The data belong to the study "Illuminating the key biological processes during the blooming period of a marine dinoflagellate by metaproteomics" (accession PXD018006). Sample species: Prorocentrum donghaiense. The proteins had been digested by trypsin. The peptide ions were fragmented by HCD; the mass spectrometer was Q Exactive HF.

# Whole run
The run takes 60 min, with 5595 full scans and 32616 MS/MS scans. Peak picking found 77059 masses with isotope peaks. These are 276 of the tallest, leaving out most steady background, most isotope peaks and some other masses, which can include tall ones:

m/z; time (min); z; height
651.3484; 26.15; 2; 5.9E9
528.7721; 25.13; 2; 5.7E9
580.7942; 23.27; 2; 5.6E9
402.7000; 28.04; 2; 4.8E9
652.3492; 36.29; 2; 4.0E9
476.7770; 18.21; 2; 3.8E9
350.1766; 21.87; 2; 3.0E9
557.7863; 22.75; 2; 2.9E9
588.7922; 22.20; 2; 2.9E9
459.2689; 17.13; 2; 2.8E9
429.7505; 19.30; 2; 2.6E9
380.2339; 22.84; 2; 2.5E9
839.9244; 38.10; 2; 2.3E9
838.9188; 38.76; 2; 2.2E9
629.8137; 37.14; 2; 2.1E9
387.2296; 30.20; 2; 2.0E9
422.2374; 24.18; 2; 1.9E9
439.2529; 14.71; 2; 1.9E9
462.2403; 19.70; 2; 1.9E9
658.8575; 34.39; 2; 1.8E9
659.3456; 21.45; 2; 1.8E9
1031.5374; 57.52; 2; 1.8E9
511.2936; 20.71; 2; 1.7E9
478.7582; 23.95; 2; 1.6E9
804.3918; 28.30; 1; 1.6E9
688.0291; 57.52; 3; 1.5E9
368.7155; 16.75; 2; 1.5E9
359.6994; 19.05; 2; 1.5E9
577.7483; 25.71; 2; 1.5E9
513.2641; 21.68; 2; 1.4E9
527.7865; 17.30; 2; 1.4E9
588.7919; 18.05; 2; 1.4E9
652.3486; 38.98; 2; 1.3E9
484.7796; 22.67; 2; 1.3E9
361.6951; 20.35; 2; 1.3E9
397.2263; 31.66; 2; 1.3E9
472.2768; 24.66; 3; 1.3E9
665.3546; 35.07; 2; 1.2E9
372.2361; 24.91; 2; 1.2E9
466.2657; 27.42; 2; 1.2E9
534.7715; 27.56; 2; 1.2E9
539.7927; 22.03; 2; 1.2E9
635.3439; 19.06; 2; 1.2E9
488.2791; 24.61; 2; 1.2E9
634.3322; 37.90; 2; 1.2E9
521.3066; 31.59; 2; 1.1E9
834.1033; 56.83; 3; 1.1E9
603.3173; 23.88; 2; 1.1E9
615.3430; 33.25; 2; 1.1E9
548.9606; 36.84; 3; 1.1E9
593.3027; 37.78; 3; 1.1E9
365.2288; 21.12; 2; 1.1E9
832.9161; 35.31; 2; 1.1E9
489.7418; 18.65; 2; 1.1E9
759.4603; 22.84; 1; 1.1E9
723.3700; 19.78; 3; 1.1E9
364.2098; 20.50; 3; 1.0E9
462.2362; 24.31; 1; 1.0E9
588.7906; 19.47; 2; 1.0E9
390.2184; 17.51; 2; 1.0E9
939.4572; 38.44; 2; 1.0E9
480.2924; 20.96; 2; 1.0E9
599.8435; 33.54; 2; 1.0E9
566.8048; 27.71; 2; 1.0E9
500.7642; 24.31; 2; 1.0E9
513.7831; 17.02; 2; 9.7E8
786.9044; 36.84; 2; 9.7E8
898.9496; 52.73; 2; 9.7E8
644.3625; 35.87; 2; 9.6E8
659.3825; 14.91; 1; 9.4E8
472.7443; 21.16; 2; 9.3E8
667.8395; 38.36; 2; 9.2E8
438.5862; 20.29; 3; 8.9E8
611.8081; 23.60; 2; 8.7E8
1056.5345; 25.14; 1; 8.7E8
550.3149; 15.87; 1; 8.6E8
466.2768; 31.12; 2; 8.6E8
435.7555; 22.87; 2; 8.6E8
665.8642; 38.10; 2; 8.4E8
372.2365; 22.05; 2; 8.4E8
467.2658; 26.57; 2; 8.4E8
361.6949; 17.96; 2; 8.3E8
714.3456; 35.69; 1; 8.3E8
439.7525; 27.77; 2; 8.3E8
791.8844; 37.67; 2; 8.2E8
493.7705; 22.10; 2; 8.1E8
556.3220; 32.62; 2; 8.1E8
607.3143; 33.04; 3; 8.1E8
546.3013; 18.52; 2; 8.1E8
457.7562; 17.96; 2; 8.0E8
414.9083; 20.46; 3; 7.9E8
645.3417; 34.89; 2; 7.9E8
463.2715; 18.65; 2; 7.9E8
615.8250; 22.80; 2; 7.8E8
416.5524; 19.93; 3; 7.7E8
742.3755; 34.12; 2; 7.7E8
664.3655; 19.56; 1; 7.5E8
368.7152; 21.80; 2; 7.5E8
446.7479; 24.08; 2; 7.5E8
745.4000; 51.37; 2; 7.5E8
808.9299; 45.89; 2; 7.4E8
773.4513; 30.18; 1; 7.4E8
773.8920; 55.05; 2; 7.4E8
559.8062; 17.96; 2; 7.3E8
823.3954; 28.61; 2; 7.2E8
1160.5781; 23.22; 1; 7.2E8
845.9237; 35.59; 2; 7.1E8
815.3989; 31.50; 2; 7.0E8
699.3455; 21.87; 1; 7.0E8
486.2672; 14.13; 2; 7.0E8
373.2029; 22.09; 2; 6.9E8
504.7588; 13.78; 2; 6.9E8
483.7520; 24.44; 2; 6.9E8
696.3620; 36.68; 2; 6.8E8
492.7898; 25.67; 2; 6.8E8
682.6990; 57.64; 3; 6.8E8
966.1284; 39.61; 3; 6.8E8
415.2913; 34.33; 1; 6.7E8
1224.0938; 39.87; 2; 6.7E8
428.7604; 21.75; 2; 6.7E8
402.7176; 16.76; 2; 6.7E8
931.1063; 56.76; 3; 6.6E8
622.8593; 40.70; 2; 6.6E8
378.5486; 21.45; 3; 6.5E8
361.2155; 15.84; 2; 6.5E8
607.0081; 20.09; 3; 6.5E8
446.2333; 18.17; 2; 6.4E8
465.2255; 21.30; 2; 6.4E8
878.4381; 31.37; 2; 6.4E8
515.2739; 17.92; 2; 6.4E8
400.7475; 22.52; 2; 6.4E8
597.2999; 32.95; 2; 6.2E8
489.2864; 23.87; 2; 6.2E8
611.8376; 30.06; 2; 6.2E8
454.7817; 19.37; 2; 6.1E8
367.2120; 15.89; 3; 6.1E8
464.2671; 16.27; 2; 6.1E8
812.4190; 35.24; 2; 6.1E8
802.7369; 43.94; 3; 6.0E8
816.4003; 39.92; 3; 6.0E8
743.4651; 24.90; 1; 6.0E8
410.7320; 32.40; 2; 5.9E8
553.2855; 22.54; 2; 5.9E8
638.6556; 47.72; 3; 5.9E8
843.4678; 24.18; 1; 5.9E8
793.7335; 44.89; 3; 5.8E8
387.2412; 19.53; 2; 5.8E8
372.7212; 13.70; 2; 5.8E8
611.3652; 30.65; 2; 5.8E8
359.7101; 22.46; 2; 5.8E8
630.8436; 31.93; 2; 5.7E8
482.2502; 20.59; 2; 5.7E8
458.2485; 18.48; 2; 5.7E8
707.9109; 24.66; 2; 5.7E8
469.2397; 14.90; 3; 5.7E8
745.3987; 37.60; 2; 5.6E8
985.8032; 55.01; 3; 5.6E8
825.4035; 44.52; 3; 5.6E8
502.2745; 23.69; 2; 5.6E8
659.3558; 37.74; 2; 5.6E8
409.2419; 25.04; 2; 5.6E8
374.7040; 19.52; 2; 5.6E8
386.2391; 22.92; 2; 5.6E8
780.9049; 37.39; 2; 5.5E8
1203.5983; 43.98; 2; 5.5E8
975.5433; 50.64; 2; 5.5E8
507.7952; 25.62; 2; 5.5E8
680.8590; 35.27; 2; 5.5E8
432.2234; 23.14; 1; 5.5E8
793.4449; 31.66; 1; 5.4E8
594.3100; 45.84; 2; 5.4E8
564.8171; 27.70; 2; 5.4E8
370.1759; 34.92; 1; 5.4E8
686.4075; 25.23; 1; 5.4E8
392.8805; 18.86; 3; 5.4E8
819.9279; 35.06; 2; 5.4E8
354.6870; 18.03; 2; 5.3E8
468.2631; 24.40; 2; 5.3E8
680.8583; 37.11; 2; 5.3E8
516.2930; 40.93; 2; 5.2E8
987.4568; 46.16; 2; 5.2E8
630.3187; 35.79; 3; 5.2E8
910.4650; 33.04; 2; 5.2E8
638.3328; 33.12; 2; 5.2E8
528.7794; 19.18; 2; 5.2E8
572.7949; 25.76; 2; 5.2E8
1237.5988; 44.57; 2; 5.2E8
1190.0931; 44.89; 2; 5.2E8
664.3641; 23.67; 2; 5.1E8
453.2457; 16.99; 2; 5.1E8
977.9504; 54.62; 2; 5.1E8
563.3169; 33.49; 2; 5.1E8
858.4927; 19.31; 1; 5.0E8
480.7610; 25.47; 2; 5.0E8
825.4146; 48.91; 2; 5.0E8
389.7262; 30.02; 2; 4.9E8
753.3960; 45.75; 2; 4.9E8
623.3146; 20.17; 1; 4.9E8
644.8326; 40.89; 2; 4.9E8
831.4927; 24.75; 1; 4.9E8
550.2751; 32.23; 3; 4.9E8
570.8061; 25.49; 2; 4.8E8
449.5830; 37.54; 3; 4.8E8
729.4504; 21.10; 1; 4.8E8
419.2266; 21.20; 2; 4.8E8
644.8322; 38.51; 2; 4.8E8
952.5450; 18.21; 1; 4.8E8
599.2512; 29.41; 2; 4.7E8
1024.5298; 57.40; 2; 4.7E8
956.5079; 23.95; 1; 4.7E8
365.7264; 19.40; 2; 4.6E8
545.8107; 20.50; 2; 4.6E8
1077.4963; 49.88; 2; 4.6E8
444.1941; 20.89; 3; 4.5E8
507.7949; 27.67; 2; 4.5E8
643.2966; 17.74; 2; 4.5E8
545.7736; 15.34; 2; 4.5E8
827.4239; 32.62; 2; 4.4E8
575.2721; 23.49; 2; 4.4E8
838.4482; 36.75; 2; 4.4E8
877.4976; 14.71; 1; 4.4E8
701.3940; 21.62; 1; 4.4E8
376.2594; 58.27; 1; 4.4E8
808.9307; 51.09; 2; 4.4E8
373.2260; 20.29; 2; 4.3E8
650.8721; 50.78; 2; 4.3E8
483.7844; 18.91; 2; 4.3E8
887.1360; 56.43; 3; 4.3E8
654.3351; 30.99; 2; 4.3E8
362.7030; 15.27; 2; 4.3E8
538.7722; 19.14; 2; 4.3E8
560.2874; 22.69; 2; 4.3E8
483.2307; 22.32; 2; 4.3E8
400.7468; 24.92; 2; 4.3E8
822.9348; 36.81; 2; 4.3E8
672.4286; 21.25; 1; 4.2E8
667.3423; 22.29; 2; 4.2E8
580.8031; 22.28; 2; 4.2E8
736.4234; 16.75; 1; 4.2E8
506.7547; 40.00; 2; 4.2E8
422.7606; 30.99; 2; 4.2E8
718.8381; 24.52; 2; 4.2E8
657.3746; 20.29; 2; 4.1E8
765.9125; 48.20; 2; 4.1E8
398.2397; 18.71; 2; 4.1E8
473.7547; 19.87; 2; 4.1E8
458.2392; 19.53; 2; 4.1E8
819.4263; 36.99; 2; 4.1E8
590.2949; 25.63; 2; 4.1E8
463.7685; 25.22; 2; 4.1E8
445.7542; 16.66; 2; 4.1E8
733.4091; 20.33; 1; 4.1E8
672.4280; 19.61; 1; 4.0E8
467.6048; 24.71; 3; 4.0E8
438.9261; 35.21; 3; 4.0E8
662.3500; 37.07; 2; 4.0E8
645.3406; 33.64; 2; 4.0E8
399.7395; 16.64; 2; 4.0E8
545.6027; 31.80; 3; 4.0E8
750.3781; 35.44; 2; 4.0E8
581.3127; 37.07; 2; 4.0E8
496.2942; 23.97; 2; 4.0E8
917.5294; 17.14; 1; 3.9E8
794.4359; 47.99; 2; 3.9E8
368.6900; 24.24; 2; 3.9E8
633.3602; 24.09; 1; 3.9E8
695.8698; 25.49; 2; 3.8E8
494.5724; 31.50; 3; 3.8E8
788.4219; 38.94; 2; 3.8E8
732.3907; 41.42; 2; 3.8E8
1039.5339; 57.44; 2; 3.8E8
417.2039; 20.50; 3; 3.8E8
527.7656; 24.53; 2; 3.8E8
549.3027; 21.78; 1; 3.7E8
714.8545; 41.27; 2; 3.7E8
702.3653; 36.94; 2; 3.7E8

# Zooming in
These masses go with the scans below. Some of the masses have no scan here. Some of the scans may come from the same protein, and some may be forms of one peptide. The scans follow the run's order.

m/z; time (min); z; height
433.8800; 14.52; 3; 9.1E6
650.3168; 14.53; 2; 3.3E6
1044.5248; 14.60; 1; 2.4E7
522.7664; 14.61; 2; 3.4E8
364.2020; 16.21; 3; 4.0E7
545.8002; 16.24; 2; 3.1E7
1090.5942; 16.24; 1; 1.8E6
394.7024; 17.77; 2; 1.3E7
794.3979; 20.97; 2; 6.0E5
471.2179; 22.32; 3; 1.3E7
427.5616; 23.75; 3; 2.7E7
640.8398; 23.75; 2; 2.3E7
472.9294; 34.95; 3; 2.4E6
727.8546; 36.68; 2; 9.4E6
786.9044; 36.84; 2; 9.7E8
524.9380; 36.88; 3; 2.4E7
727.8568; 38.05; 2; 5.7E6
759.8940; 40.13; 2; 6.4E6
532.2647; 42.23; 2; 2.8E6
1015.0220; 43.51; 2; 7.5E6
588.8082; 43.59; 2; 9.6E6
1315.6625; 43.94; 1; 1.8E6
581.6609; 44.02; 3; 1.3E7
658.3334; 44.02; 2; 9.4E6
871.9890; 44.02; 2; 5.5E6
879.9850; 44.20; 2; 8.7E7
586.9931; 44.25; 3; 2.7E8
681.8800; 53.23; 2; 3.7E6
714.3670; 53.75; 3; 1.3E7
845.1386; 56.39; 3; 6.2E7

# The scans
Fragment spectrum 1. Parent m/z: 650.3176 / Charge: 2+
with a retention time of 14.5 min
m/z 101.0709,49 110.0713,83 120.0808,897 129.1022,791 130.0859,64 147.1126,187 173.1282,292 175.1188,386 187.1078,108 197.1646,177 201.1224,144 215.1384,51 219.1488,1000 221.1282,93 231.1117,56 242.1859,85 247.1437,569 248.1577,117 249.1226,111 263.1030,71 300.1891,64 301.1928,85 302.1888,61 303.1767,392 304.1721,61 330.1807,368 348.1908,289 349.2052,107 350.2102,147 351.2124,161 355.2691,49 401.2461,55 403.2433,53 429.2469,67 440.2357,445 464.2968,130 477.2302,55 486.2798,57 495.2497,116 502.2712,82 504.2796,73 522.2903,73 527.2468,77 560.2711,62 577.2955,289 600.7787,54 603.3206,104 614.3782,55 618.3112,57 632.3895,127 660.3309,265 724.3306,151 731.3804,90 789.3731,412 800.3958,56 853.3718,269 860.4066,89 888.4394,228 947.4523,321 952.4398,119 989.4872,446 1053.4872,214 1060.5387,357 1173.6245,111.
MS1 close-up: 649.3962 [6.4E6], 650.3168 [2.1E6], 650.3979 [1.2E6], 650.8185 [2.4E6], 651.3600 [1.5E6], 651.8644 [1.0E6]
Proposed peptide: VFTVEM[Oxidation]HHQR, probability 99%
Annotated peaks:
y1 175.1188
y2 303.1767
y3 440.2357
y4 577.2955
y5 724.3306
y6 853.3718
y7 952.4398
y8 1053.4872
y8(2+) 527.2468
y9(2+) 600.7787
b2 247.1437
b3 348.1908
y4-NH3 560.2711
y5-CH4SO 660.3309
y6-CH4SO 789.3731
y7-CH4SO 888.4394
y8-CH4SO 989.4872
y8-CH4SO(2+) 495.2497
b3-H2O 330.1807
b4-H2O 429.2469
a2 219.1488
internal-TV-CO 173.1282
internal-TV 201.1224
internal-FT-CO 221.1282
internal-FT-H2O 231.1117
internal-FT 249.1226
internal-FTVE 477.2302
Imm-Q 101.0709
Imm-H 110.0713
Imm-F 120.0808

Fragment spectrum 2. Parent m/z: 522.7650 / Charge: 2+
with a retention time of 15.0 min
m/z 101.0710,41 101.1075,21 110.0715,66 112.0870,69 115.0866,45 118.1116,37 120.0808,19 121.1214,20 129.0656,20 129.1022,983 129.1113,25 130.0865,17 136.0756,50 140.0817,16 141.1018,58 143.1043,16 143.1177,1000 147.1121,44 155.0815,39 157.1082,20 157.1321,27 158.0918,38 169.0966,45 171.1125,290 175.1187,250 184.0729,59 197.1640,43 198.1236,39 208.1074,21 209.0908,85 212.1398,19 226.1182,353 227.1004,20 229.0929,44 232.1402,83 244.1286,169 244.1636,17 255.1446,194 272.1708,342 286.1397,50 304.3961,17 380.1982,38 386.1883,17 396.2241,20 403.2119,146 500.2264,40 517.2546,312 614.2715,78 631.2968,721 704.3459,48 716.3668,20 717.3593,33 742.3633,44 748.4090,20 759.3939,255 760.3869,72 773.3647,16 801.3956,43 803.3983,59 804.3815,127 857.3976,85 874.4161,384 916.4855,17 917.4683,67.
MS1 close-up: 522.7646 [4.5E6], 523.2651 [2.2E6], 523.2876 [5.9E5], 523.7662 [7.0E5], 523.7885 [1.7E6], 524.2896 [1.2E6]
Proposed peptide: GLDKNNMPR, probability 99%
Annotated peaks:
y1 175.1187
y2 272.1708
y3 403.2119
y4 517.2546
y5 631.2968
y6 759.3939
y6(2+) 380.1982
y7 874.4161
b2 171.1125
b3 286.1397
b7 773.3647
y1-H2O 157.1082
y1-NH3 158.0918
y2-NH3 255.1446
y3-NH3 386.1883
y4-NH3 500.2264
y5-NH3 614.2715
y6-NH3 742.3633
y7-NH3 857.3976
b4-H2O 396.2241
a2 143.1177
internal-NN 229.0929
internal-DK 244.1286
Imm-K 101.1075
Imm-R-NH3 112.0870

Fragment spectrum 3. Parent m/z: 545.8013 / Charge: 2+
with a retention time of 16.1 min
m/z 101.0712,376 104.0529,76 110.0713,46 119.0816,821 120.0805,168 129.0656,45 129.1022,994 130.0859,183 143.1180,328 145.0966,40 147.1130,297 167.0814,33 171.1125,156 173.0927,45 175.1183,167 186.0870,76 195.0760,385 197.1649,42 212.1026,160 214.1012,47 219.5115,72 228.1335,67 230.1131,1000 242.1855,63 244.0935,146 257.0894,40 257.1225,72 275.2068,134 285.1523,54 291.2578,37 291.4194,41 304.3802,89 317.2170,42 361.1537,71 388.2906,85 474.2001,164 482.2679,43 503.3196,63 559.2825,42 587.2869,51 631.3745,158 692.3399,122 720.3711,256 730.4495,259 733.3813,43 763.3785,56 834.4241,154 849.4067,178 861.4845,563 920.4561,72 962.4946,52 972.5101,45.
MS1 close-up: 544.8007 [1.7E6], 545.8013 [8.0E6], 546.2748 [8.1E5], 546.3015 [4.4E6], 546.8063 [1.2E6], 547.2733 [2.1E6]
Proposed peptide: TQMVQDLKK, probability 99%
Annotated peaks:
y1 147.1130
y2 275.2068
y3 388.2906
y4 503.3196
y5 631.3745
y6 730.4495
y7 861.4845
b2 230.1131
b3 361.1537
y1-H2O 129.1022
y1-NH3 130.0859
y8-NH3 972.5101
b2-H2O 212.1026
internal-MVQD 474.2001
Imm-Q 101.0712
Imm-M 104.0529

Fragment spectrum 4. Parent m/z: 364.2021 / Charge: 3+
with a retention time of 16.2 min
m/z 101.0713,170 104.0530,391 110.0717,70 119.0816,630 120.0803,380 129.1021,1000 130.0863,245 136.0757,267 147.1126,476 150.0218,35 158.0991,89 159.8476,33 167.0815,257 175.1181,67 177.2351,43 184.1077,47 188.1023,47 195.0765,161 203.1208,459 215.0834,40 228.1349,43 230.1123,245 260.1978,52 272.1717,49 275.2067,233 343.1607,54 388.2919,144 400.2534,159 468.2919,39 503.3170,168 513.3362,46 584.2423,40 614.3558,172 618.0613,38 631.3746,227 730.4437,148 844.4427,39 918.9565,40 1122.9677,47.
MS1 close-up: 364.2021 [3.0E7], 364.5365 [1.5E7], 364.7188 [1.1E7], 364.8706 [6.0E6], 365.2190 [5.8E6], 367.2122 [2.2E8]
The same neutral mass as scan 3, at another charge and at about the same time. Shared peaks include scan 3's b2, y1, y2, y3, y4, y5 and y6.
Proposed peptide: TQMVQDLKK, probability 99%
Annotated peaks:
y1 147.1126
y2 275.2067
y3 388.2919
y4 503.3170
y5 631.3746
y6 730.4437
b2 230.1123
y1-H2O 129.1021
y1-NH3 130.0863
internal-VQD 343.1607
Imm-Q 101.0713
Imm-M 104.0530

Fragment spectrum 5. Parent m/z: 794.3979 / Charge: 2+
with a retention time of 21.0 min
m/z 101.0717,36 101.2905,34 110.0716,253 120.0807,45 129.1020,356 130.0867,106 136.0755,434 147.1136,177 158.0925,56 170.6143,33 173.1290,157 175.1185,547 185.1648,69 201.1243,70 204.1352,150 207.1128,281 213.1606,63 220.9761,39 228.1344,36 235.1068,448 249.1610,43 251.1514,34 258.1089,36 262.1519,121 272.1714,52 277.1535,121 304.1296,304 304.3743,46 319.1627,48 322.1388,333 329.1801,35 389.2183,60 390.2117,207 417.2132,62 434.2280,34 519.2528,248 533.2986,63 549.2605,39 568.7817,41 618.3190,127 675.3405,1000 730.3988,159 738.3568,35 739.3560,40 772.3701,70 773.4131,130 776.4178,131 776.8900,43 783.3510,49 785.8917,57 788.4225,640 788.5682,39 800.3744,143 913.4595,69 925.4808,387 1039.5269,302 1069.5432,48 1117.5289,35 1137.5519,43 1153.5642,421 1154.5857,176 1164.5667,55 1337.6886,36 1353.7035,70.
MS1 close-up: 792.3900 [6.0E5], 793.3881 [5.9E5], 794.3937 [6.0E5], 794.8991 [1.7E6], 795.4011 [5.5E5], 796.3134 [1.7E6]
Proposed peptide: not identified

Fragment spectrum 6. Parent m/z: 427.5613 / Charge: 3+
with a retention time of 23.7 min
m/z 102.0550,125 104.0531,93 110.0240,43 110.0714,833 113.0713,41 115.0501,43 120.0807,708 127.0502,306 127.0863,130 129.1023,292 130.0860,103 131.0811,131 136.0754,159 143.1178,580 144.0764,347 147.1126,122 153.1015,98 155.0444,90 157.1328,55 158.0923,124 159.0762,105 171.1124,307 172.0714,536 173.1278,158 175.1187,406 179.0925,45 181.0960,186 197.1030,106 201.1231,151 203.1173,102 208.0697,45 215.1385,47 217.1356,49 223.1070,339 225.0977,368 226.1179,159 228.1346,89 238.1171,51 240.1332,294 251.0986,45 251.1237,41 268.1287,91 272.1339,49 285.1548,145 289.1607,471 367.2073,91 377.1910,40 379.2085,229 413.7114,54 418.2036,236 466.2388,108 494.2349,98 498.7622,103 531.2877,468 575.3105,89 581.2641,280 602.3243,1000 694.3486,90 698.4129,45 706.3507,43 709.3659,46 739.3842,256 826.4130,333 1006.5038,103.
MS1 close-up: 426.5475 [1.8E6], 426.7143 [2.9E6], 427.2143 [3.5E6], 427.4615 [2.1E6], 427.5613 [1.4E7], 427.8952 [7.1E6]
Proposed peptide: NGLGLSHALENR, probability 99%
Annotated peaks:
y1 175.1187
y2 289.1607
y3 418.2036
y4 531.2877
y5 602.3243
y6 739.3842
y7 826.4130
y7(2+) 413.7114
y9(2+) 498.7622
b2 172.0714
b3 285.1548
y1-NH3 158.0923
y2-NH3 272.1339
b2-NH3 155.0444
b3-NH3 268.1287
a2 144.0764
internal-GL-CO 143.1178
internal-GL 171.1124
internal-LS-CO 173.1278
internal-SH-CO 197.1030
internal-LS 201.1231
internal-SH 225.0977
internal-GLG 228.1346
Imm-E 102.0550
Imm-H 110.0714

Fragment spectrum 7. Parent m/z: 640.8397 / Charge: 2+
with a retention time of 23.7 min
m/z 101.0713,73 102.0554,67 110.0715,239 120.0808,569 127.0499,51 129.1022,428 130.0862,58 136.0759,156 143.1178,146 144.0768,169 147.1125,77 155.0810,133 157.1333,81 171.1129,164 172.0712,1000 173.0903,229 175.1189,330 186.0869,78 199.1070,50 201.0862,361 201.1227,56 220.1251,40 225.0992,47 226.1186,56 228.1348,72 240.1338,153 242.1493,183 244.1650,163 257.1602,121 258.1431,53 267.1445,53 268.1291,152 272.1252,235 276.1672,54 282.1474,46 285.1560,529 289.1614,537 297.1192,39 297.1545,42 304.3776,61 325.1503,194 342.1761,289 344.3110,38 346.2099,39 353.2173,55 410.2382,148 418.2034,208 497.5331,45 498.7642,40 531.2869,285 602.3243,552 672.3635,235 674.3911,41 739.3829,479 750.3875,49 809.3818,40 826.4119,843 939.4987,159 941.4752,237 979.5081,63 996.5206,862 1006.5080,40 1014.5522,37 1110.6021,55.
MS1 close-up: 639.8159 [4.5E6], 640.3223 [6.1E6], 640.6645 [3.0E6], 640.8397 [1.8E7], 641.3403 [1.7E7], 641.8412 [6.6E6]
The same neutral mass as scan 6, in a different charge state and at about the same time. Shared peaks include that scan's y1, y2, y3, y4, y5, y6, y7 and y9(2+).
Proposed peptide: NGLGLSHALENR, probability 99%
Annotated peaks:
y1 175.1189
y2 289.1614
y3 418.2034
y4 531.2869
y5 602.3243
y6 739.3829
y7 826.4119
y8 939.4987
y9 996.5206
y9(2+) 498.7642
b2 172.0712
b3 285.1560
b4 342.1761
b8 750.3875
y7-NH3 809.3818
b3-H2O 267.1445
b3-NH3 268.1291
b4-NH3 325.1503
a2 144.0768
a3 257.1602
internal-GL-CO 143.1178
internal-GL 171.1129
internal-LS 201.1227
internal-SH 225.0992
internal-GLG 228.1348
internal-GLS-H2O 240.1338
internal-GLS 258.1431
Imm-E 102.0554
Imm-H 110.0715

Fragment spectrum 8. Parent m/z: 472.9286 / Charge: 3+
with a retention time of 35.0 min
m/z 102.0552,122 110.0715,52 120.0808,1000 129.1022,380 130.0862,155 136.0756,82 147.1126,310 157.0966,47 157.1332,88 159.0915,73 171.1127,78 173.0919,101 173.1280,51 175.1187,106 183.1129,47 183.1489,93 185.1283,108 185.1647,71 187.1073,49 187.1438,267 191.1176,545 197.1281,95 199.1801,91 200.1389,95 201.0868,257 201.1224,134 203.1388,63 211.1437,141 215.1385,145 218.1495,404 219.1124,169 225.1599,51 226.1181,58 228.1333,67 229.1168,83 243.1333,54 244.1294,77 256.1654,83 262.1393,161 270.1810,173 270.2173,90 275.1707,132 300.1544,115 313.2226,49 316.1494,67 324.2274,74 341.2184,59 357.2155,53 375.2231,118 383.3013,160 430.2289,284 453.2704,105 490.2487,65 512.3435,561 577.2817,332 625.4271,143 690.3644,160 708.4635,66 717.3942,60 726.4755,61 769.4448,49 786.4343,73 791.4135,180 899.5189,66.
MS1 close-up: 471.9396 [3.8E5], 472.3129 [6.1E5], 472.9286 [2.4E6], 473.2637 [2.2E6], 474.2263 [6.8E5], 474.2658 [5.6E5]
Proposed peptide: AFAEVLDKIPDAK, probability 99%
Annotated peaks:
y1 147.1126
y2 218.1495
y4 430.2289
y7 786.4343
y8 899.5189
b2 219.1124
y1-H2O 129.1022
y1-NH3 130.0862
y2-H2O 200.1389
y2-NH3 201.1224
y3-NH3 316.1494
a2 191.1176
internal-AEV 300.1544
internal-LDK 357.2155
Imm-E 102.0552
Imm-F 120.0808

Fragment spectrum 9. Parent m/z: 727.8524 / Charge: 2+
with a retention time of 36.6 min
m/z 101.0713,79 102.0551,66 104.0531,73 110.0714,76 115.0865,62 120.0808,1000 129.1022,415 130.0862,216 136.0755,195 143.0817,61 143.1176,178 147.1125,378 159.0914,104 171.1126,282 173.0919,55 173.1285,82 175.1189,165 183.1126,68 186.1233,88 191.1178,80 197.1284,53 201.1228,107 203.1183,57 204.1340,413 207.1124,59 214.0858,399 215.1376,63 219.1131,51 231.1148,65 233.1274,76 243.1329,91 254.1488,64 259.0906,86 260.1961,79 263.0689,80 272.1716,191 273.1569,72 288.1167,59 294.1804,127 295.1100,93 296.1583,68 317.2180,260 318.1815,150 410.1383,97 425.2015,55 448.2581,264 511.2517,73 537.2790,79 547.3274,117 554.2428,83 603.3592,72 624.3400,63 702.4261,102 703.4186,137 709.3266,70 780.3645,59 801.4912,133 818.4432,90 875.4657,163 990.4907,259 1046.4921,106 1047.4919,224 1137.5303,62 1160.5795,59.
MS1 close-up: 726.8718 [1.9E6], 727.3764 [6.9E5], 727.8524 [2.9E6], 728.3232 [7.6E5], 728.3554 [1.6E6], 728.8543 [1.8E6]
Proposed peptide: VAFM[Oxidation]DGN[Deamidated]GVVMLGK, probability 99%
Annotated peaks:
y1 147.1125
y2 204.1340
y3 317.2180
y4 448.2581
y5 547.3274
y7 703.4186
y8 818.4432
y9 875.4657
y10 990.4907
y11 1137.5303
b2 171.1126
b3 318.1815
y1-H2O 129.1022
y1-NH3 130.0862
y2-H2O 186.1233
a2 143.1176
internal-AF-CO 191.1178
internal-AF 219.1131
internal-VM 231.1148
internal-M[Oxidation]D 263.0689
internal-FM[Oxidation] 295.1100
internal-FM[Oxidation]D 410.1383
Imm-M 104.0531
Imm-F 120.0808

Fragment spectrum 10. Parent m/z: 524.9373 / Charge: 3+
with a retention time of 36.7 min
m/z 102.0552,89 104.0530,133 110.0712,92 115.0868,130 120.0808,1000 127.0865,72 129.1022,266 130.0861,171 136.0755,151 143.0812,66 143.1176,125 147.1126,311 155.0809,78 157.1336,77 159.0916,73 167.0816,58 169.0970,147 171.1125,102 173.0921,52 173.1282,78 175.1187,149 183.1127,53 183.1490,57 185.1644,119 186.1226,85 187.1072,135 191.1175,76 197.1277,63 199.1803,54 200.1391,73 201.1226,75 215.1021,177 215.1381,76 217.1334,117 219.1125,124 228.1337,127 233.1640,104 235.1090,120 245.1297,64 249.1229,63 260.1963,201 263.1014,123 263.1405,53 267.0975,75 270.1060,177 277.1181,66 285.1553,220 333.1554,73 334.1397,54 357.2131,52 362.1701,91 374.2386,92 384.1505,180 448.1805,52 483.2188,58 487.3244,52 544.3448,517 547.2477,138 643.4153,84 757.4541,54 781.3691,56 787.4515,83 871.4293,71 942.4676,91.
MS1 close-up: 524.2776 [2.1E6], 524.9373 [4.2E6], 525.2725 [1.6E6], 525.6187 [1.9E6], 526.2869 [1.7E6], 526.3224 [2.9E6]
Proposed peptide: VDFANPGDNVGLNIK, probability 99%
Annotated peaks:
y1 147.1126
y2 260.1963
y3 374.2386
y4 487.3244
y5 544.3448
y6 643.4153
y7 757.4541
b2 215.1021
b3 362.1701
b5 547.2477
y1-H2O 129.1022
y1-NH3 130.0861
y3-NH3 357.2131
a2 187.1072
internal-PGD 270.1060
internal-GLN 285.1553
internal-FAN 333.1554
internal-DFA 334.1397
internal-NPGD 384.1505
internal-DFAN 448.1805
internal-PGDNV 483.2188
Imm-F 120.0808

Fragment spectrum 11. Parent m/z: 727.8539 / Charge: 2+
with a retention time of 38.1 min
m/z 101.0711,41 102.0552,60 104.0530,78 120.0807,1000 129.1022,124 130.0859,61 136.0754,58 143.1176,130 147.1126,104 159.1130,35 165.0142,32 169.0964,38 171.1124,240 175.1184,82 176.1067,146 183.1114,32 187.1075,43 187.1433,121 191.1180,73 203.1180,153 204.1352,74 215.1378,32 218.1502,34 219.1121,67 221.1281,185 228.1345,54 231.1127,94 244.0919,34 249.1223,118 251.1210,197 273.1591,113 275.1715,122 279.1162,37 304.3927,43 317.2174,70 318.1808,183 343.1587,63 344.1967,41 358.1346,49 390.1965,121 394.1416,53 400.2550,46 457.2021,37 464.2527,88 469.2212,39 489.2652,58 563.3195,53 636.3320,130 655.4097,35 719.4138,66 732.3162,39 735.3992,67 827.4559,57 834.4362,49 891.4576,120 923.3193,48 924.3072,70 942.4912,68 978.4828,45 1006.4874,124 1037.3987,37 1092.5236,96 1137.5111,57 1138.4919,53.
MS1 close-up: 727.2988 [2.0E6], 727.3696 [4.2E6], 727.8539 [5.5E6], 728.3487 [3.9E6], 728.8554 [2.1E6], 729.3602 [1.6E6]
Same precursor as scan 9, but 2 min later. A modification may sit on another residue here, which would move the fragments between the two sites. The peaks in common include that scan's b2, b3, y1, y2 and y3.
Proposed peptide: VAFMDGN[Deamidated]GVVM[Oxidation]LGK, probability 99%
Annotated peaks:
y1 147.1126
y2 204.1352
y3 317.2174
y4 464.2527
y5 563.3195
y7 719.4138
y8 834.4362
y9 891.4576
y10 1006.4874
b2 171.1124
b3 318.1808
b11 1138.4919
y1-H2O 129.1022
y1-NH3 130.0859
y2-NH3 187.1075
y4-CH4SO 400.2550
y7-CH4SO 655.4097
y9-CH4SO 827.4559
y10-CH4SO 942.4912
a2 143.1176
internal-AF-CO 191.1180
internal-AF 219.1121
internal-FM-CO 251.1210
internal-FM 279.1162
internal-FMD 394.1416
Imm-M 104.0530
Imm-F 120.0807

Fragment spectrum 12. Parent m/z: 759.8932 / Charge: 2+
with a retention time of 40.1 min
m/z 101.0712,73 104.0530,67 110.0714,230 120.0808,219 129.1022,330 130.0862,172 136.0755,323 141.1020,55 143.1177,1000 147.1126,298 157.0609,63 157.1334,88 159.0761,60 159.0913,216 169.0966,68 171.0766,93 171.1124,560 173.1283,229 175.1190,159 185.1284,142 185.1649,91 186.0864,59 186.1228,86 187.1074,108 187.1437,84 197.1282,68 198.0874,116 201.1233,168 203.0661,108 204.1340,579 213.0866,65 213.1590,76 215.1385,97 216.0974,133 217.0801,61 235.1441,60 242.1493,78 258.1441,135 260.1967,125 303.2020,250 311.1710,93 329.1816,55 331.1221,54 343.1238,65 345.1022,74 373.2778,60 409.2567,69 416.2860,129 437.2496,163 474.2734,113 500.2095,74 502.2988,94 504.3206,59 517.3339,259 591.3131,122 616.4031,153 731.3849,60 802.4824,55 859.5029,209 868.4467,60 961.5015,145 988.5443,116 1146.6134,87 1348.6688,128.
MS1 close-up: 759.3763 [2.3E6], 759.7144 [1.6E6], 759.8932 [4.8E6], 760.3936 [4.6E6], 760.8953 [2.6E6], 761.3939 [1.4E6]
Proposed peptide: AVSDGTEGWVTLVGK, probability 99%
Annotated peaks:
y1 147.1126
y2 204.1340
y3 303.2020
y4 416.2860
y5 517.3339
y6 616.4031
y7 802.4824
y8 859.5029
y9 988.5443
y11 1146.6134
y13 1348.6688
b2 171.1124
b3 258.1441
y1-H2O 129.1022
y1-NH3 130.0862
y2-H2O 186.1228
y2-NH3 187.1074
a2 143.1177
internal-GT 159.0761
internal-VT-CO 173.1283
internal-LV-CO 185.1649
internal-TL-CO 187.1437
internal-TL-H2O 197.1282
internal-VT 201.1233
internal-SD 203.0661
internal-LV 213.1590
internal-TL 215.1385
Imm-W 159.0913

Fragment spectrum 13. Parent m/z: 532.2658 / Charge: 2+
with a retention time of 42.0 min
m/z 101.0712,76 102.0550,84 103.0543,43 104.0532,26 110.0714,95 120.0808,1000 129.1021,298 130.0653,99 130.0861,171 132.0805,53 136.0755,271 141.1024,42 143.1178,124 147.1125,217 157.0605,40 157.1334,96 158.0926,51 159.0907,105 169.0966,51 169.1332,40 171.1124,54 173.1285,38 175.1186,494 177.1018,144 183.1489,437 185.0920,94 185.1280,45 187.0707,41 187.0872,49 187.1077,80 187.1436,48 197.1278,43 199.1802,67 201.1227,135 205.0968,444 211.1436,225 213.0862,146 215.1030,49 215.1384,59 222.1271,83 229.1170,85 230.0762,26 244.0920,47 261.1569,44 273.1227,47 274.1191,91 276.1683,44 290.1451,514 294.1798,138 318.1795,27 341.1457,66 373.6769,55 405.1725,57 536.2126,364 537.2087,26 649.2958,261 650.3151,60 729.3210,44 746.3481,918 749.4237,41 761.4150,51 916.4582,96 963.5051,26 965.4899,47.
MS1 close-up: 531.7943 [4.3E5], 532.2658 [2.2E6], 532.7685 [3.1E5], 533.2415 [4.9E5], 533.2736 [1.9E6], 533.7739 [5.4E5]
Proposed peptide: FGLPLMDDR, probability 99%
Annotated peaks:
y1 175.1186
y2 290.1451
y3 405.1725
y4 536.2126
y5 649.2958
y6 746.3481
y6(2+) 373.6769
y8 916.4582
b2 205.0968
b3 318.1795
y1-NH3 158.0926
y6-NH3 729.3210
b2-H2O 187.0872
a2 177.1018
internal-GL-CO 143.1178
internal-GL 171.1124
internal-LP-CO 183.1489
internal-LP 211.1436
Imm-M 104.0532
Imm-F 120.0808

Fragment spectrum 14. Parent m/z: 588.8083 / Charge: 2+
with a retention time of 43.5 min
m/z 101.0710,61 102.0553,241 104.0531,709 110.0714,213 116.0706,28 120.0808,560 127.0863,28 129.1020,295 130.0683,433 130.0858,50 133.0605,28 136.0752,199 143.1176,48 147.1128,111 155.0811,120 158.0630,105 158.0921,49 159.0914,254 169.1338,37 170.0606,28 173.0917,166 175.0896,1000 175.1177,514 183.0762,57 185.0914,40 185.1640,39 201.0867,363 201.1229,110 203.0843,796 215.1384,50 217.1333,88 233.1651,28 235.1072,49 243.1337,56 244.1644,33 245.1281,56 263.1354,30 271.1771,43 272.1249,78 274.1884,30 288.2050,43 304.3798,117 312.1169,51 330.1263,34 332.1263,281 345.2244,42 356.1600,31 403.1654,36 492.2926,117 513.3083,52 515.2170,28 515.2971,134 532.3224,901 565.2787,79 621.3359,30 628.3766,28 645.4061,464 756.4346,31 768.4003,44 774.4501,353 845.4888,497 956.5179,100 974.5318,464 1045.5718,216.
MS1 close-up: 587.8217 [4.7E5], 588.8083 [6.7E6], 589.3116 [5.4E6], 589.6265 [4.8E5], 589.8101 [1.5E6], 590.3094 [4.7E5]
Proposed peptide: MAEAELPFLR, probability 99%
Annotated peaks:
y1 175.1177
y2 288.2050
y4 532.3224
y5 645.4061
y6 774.4501
y7 845.4888
y8 974.5318
y9 1045.5718
b2 203.0843
b3 332.1263
b4 403.1654
y1-NH3 158.0921
y2-NH3 271.1771
y4-NH3 515.2971
y5-NH3 628.3766
y6-H2O 756.4346
y8-H2O 956.5179
a2 175.0896
internal-AE-CO 173.0917
internal-AE-H2O 183.0762
internal-AE 201.0867
internal-EL-CO 215.1384
internal-PF-CO 217.1333
internal-EL 243.1337
internal-PF 245.1281
internal-AEA 272.1249
internal-EAE-H2O 312.1169
internal-EAE 330.1263
Imm-E 102.0553
Imm-M 104.0531
Imm-F 120.0808

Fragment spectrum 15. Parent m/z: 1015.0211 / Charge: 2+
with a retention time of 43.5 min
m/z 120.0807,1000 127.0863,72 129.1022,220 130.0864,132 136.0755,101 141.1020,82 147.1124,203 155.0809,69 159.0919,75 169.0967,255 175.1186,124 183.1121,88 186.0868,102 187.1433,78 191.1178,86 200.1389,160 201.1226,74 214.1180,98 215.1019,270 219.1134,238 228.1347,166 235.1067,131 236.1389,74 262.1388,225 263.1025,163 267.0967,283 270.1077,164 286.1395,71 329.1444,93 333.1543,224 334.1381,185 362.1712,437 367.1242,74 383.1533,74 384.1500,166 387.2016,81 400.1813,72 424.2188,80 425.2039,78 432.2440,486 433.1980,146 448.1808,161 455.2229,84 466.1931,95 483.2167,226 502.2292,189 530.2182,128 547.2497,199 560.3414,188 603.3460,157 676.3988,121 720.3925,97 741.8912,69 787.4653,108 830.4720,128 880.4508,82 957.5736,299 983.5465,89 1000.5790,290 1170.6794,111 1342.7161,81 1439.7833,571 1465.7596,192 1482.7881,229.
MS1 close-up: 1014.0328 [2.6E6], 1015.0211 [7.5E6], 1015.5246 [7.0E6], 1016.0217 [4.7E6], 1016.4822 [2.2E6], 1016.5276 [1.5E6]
Proposed peptide: unknown

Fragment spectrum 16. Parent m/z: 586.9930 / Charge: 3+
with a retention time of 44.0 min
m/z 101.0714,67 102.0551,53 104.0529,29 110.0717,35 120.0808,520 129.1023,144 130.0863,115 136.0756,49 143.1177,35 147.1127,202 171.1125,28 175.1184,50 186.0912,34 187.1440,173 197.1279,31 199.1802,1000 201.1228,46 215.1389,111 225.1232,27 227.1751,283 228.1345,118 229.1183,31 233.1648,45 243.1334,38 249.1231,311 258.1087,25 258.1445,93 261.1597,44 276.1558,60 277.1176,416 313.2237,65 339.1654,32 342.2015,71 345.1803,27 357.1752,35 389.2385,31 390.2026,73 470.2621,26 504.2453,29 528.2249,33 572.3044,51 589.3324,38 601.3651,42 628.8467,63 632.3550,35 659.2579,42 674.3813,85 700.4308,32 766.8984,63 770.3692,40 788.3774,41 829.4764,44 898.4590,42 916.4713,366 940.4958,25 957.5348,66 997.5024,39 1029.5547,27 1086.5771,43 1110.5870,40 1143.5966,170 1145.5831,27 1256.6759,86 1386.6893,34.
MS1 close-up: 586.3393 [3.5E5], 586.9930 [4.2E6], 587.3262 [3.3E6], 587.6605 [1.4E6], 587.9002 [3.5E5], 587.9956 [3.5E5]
Proposed peptide: LIFELGGLP[Oxidation]ERELEK, probability 75%
Annotated peaks:
y1 147.1127
y2 276.1558
y3 389.2385
y5 674.3813
y7 916.4713
y8 1029.5547
y9 1086.5771
y10 1143.5966
y10(2+) 572.3044
y11 1256.6759
y11(2+) 628.8467
y13(2+) 766.8984
b2 227.1751
y1-H2O 129.1023
y1-NH3 130.0863
y2-H2O 258.1445
y7-H2O 898.4590
a2 199.1802
internal-LG-CO 143.1177
internal-LG 171.1125
internal-EL-CO 215.1389
internal-EL-H2O 225.1232
internal-LGG 228.1345
internal-IF-CO 233.1648
internal-EL 243.1334
internal-FE-CO 249.1231
internal-IF 261.1597
internal-FE 277.1176
internal-ELGG 357.1752
internal-IFE 390.2026
internal-P[Oxidation]ERELE 770.3692
Imm-E 102.0551
Imm-F 120.0808

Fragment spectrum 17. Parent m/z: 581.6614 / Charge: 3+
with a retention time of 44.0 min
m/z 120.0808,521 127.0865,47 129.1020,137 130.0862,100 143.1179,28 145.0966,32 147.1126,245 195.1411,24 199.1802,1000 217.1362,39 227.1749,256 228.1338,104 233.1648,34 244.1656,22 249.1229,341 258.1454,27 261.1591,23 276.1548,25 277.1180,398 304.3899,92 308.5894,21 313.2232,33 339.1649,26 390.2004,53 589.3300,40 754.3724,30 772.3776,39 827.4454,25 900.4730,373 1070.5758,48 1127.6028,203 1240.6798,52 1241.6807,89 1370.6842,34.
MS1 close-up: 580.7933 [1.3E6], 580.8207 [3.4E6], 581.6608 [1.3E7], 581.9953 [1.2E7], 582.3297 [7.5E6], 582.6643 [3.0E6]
Proposed peptide: LIFELGGLPERELEK, probability 99%
Annotated peaks:
y1 147.1126
y2 276.1548
y7 900.4730
y9 1070.5758
y10 1127.6028
y11 1240.6798
b2 227.1749
y1-H2O 129.1020
y1-NH3 130.0862
y2-H2O 258.1454
a2 199.1802
internal-LGG 228.1338
internal-IF-CO 233.1648
internal-FE-CO 249.1229
internal-IF 261.1591
internal-FE 277.1180
internal-IFE 390.2004
internal-PERELE 754.3724
Imm-F 120.0808

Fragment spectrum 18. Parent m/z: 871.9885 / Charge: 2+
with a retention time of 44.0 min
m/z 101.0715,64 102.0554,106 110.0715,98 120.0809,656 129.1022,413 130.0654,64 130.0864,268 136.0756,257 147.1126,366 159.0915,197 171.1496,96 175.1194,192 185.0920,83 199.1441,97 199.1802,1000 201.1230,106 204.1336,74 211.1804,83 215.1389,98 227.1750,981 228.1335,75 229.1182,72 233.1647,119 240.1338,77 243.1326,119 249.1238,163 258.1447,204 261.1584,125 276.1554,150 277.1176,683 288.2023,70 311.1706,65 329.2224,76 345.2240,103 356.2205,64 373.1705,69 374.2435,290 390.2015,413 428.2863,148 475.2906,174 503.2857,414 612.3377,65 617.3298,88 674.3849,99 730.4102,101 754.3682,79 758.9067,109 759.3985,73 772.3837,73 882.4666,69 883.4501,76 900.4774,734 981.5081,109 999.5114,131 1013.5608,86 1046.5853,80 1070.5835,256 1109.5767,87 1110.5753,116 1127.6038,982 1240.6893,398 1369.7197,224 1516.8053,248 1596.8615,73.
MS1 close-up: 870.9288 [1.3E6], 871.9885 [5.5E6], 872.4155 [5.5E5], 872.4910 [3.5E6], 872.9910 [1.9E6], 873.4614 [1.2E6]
Same neutral mass as scan 17, in a different charge state and at about the same time. Shared peaks include scan 17's b2, y1, y2, y7, y9, y10 and y11.
Proposed peptide: LIFELGGLPERELEK, probability 99%
Annotated peaks:
y1 147.1126
y2 276.1554
y5 674.3849
y7 900.4774
y8 1013.5608
y9 1070.5835
y10 1127.6038
y11 1240.6893
y12 1369.7197
y13 1516.8053
y13(2+) 758.9067
b2 227.1750
b3 374.2435
b4 503.2857
b7 730.4102
b14 1596.8615
y1-H2O 129.1022
y1-NH3 130.0864
y2-H2O 258.1447
y7-H2O 882.4666
y7-NH3 883.4501
y10-NH3 1110.5753
y11-NH3(2+) 612.3377
a2 199.1802
a4 475.2906
internal-EL-CO 215.1389
internal-LGG 228.1335
internal-IF-CO 233.1647
internal-EL 243.1326
internal-FE-CO 249.1238
internal-IF 261.1584
internal-FE 277.1176
internal-IFE 390.2015
internal-PERELE 754.3682
Imm-E 102.0554
Imm-F 120.0809

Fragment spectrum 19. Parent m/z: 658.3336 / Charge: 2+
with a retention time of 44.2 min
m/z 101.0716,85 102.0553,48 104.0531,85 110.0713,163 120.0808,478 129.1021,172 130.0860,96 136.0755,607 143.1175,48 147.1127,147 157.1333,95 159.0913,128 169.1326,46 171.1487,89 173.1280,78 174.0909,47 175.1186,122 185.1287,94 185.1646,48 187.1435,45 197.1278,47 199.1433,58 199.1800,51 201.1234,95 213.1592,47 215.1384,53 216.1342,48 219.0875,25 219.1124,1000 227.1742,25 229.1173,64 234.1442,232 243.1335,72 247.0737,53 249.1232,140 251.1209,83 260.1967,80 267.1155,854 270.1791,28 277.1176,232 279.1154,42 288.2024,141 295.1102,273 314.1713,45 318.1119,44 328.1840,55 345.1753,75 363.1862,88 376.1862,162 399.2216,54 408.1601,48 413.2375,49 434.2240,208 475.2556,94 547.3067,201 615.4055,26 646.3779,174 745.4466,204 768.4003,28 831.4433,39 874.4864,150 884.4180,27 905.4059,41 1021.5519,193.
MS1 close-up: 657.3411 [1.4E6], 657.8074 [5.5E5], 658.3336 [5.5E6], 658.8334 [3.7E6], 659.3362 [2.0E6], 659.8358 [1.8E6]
Proposed peptide: YMFEVVIAESK, probability 99%
Annotated peaks:
y1 147.1127
y2 234.1442
y3 363.1862
y4 434.2240
y5 547.3067
y6 646.3779
y7 745.4466
y8 874.4864
y9 1021.5519
b2 295.1102
y1-H2O 129.1021
y1-NH3 130.0860
y2-H2O 216.1342
y3-H2O 345.1753
a2 267.1155
internal-IA-CO 157.1333
internal-VV-CO 171.1487
internal-IA 185.1287
internal-VI-CO 185.1646
internal-VV 199.1433
internal-EV-CO 201.1234
internal-VI 213.1592
internal-EV 229.1173
internal-FE-CO 249.1232
internal-MF-CO 251.1209
internal-FE 277.1176
internal-MF 279.1154
internal-IAE 314.1713
internal-EVV 328.1840
internal-FEV 376.1862
internal-MFE 408.1601
internal-VIAE 413.2375
internal-FEVV 475.2556
Imm-E 102.0553
Imm-M 104.0531
Imm-F 120.0808
Imm-Y 136.0755

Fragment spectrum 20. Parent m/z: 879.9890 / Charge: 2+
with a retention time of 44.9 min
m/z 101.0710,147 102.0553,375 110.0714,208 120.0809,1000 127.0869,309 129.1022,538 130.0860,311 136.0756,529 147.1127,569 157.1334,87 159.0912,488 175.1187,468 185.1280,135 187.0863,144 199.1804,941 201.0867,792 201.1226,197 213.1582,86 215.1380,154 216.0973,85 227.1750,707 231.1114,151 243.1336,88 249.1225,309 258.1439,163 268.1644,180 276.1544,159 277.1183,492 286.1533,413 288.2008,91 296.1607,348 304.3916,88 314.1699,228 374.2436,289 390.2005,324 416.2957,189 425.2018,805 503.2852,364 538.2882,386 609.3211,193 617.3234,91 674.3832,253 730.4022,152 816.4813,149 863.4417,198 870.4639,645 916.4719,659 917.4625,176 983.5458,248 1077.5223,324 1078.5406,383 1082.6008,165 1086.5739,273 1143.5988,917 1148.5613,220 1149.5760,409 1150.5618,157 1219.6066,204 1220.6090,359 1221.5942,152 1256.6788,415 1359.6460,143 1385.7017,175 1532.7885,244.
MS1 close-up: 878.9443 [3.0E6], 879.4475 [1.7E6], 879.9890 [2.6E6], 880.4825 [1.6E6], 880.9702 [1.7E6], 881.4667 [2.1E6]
Compared with scan 18, the neutral mass is about 16.00 Da heavier. The peaks in common include that scan's b2, b3, b4, y1, y2 and y5. Moved by the same mass: that scan's y7 to 916.4719, y9 to 1086.5739, y10 to 1143.5988, y11 to 1256.6788, y13 to 1532.7885.
Proposed peptide: LIFELGGLP[Oxidation]ERELEK, probability 75%
Annotated peaks:
y1 147.1127
y2 276.1544
y5 674.3832
y7 916.4719
y9 1086.5739
y10 1143.5988
y11 1256.6788
y13 1532.7885
b2 227.1750
b3 374.2436
b4 503.2852
y1-H2O 129.1022
y1-NH3 130.0860
y2-H2O 258.1439
a2 199.1804
internal-IFE 390.2005
Imm-E 102.0553
Imm-F 120.0809

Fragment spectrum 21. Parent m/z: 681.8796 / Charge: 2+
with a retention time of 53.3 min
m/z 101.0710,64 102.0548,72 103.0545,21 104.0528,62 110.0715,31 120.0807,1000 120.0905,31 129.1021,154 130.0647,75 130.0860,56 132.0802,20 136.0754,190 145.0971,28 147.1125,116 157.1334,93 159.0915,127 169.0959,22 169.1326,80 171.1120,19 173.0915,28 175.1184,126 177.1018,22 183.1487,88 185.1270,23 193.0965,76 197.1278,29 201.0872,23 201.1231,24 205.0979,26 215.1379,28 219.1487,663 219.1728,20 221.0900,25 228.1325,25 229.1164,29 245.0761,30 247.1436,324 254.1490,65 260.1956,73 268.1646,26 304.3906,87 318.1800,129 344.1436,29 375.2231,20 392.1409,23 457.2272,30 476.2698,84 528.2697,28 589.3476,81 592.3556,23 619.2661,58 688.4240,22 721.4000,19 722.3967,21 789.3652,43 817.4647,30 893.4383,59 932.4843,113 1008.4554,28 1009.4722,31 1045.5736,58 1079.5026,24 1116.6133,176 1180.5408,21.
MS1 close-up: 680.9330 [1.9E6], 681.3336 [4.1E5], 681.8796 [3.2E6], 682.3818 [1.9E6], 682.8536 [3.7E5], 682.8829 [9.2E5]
Proposed peptide: FVALDEVLTDLK, probability 99%
Annotated peaks:
y1 147.1125
y2 260.1956
y3 375.2231
y4 476.2698
y6 688.4240
y7 817.4647
y8 932.4843
y9 1045.5736
y10 1116.6133
b2 247.1436
b3 318.1800
y1-H2O 129.1021
y1-NH3 130.0860
a2 219.1487
internal-AL-CO 157.1334
internal-VA 171.1120
internal-AL 185.1270
internal-LT-H2O 197.1278
internal-LD-CO 201.1231
internal-LT 215.1379
internal-LD 229.1164
internal-DE 245.0761
internal-DEV 344.1436
internal-LDEV 457.2272
Imm-E 102.0548
Imm-F 120.0807

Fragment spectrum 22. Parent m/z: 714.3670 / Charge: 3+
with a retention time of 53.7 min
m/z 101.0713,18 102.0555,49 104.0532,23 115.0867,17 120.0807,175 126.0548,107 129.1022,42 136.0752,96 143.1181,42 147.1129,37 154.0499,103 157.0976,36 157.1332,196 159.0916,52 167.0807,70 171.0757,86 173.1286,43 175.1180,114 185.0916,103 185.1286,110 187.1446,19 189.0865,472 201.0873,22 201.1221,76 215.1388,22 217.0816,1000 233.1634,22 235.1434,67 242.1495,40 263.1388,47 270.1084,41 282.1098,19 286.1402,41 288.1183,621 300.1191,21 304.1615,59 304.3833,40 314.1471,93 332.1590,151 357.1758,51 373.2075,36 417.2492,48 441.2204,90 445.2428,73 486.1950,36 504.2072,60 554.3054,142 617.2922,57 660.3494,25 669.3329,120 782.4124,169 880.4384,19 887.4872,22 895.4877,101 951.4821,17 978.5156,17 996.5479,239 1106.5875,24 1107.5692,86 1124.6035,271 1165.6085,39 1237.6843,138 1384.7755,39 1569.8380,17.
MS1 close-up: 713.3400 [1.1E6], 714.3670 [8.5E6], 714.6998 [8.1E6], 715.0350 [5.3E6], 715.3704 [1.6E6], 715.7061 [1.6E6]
Proposed peptide: SEALGDPSFIQTLLDLHER, probability 99%
Annotated peaks:
y1 175.1180
y2 304.1615
y3 441.2204
y4 554.3054
y5 669.3329
y6 782.4124
y7 895.4877
y8 996.5479
y9 1124.6035
y10 1237.6843
y11 1384.7755
b2 217.0816
b3 288.1183
y9-H2O 1106.5875
y9-NH3 1107.5692
b3-H2O 270.1084
a2 189.0865
internal-PS-CO 157.0976
internal-AL-CO 157.1332
internal-PS-H2O 167.0807
internal-PS 185.0916
internal-AL 185.1286
internal-TL-CO 187.1446
internal-EA 201.0873
internal-TL 215.1388
internal-IQ 242.1495
internal-DPS-H2O 282.1098
internal-LGD 286.1402
internal-DPS 300.1191
internal-PSF-H2O 314.1471
internal-PSF 332.1590
internal-ALGD 357.1758
internal-PSFI 445.2428
Imm-Q 101.0713
Imm-E 102.0555
Imm-F 120.0807

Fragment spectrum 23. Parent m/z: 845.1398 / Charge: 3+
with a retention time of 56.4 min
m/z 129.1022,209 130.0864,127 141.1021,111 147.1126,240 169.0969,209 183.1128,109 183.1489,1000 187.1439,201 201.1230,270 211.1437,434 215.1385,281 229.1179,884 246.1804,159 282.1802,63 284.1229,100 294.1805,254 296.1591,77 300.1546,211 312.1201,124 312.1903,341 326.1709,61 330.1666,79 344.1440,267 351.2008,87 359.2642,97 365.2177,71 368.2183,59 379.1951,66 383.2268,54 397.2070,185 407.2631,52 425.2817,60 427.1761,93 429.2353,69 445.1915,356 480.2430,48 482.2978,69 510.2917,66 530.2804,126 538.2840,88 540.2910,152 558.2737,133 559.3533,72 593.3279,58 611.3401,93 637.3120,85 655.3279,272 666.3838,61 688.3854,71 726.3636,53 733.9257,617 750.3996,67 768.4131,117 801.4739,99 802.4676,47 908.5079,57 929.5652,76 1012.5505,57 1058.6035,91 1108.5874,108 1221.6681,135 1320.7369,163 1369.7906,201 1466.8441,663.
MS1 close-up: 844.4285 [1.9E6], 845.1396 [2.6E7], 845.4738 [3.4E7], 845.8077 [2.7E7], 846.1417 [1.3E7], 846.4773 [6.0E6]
Proposed peptide: LDAPITLDDIPPTLEKLEAELVK, probability 99%
Annotated peaks:
y1 147.1126
y2 246.1804
y3 359.2642
y6 688.3854
y7 801.4739
y8 929.5652
y9 1058.6035
y12 1369.7906
y13 1466.8441
y13(2+) 733.9257
y18(2+) 1012.5505
b2 229.1179
b3 300.1546
b4 397.2070
b5 510.2917
b6 611.3401
y1-H2O 129.1022
y1-NH3 130.0864
b4-H2O 379.1951
b6-H2O 593.3279
a2 201.1230
a5 482.2978
internal-API 282.1802
internal-DAP 284.1229
internal-PIT-H2O 294.1805
internal-PPT 296.1591
internal-PIT 312.1903
internal-DIP 326.1709
internal-TLD 330.1666
internal-LDD 344.1440
internal-APIT 383.2268
internal-TLDD 445.1915
internal-PPTLE 538.2840
internal-PITLDD 655.3279
internal-PPTLEK 666.3838

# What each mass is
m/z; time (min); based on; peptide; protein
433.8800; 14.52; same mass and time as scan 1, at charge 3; VFTVEM[Oxidation]HHQR; Tr-type G domain-containing protein (A0ABN9TWG1)
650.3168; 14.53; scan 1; VFTVEM[Oxidation]HHQR; Tr-type G domain-containing protein (A0ABN9TWG1)
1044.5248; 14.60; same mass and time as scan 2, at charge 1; GLDKNNMPR; Tr-type G domain-containing protein (A0ABN9TWG1)
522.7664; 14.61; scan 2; GLDKNNMPR; Tr-type G domain-containing protein (A0ABN9TWG1)
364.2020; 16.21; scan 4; TQMVQDLKK; a variant or close relative of Nuclear segregation protein (A0ABN9UJS8)
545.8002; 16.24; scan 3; TQMVQDLKK; a variant or close relative of Nuclear segregation protein (A0ABN9UJS8)
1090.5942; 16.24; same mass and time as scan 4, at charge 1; TQMVQDLKK; a variant or close relative of Nuclear segregation protein (A0ABN9UJS8)
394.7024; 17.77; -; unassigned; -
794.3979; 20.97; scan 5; unassigned; -
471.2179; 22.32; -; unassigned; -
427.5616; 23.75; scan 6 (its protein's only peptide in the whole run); NGLGLSHALENR; argininosuccinate synthase (A0ABN9V2U3) (rests on one peptide)
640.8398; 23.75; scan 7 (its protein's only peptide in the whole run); NGLGLSHALENR; argininosuccinate synthase (A0ABN9V2U3) (rests on one peptide)
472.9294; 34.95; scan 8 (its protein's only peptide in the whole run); AFAEVLDKIPDAK; 1,3-beta-glucan synthase (A0ABN9TD17) (rests on one peptide)
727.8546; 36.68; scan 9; VAFM[Oxidation]DGN[Deamidated]GVVMLGK; Tr-type G domain-containing protein (A0ABN9TWG1)
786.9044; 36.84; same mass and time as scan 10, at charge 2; VDFANPGDNVGLNIK; Tr-type G domain-containing protein (A0ABN9TWG1)
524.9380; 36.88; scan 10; VDFANPGDNVGLNIK; Tr-type G domain-containing protein (A0ABN9TWG1)
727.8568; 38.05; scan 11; VAFMDGN[Deamidated]GVVM[Oxidation]LGK; Tr-type G domain-containing protein (A0ABN9TWG1)
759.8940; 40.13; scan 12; AVSDGTEGWVTLVGK; Uncharacterized protein (A0ABN9TBY1)
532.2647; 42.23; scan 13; FGLPLMDDR; B30.2/SPRY domain-containing protein (A0ABN9SZ08)
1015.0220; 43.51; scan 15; unassigned; -
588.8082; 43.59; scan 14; MAEAELPFLR; Uncharacterized protein (A0ABN9TBY1)
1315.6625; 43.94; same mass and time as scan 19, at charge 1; YMFEVVIAESK; B30.2/SPRY domain-containing protein (A0ABN9SZ08)
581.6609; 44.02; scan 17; LIFELGGLPERELEK; Tr-type G domain-containing protein (A0ABN9TWG1)
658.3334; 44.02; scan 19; YMFEVVIAESK; B30.2/SPRY domain-containing protein (A0ABN9SZ08)
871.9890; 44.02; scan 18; LIFELGGLPERELEK; Tr-type G domain-containing protein (A0ABN9TWG1)
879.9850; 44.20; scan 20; LIFELGGLP[Oxidation]ERELEK (uncertain); Tr-type G domain-containing protein (A0ABN9TWG1), if the peptide is right
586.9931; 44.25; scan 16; LIFELGGLP[Oxidation]ERELEK (uncertain); Tr-type G domain-containing protein (A0ABN9TWG1), if the peptide is right
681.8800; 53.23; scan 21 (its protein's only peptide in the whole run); FVALDEVLTDLK; AAA+ ATPase domain-containing protein (A0ABN9T148) (rests on one peptide)
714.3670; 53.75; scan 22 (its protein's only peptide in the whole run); SEALGDPSFIQTLLDLHER; Tc1-like transposase DDE domain-containing protein (A0ABN9QG27) (rests on one peptide)
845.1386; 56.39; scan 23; LDAPITLDDIPPTLEKLEAELVK; Nuclear segregation protein (A0ABN9UJS8)

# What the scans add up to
- Scans 1, 2, 9, 10, 11, 17 and 18: 5 peptides of Tr-type G domain-containing protein (PCOR1329_LOCUS42664, A0ABN9TWG1, Prorocentrum cordatum). These scans cover residues 514-528, 793-826 and 929-942 of its 2461 residues. Scans 16 and 20 may belong here too.
- Scans 3, 4 and 23: 2 peptides of Nuclear segregation protein (PCOR1329_LOCUS48721, A0ABN9UJS8, Prorocentrum cordatum) or of its close relatives.
- Scans 12 and 14: 2 peptides of Uncharacterized protein (PCOR1329_LOCUS37455, A0ABN9TBY1, Prorocentrum cordatum). These scans cover residues 260-269 and 1497-1511 of its 1668 residues.
- Scans 13 and 19: 2 peptides of B30.2/SPRY domain-containing protein (PCOR1329_LOCUS33903, A0ABN9SZ08, Prorocentrum cordatum). These scans cover residues 581-591 and 811-819 of its 1394 residues.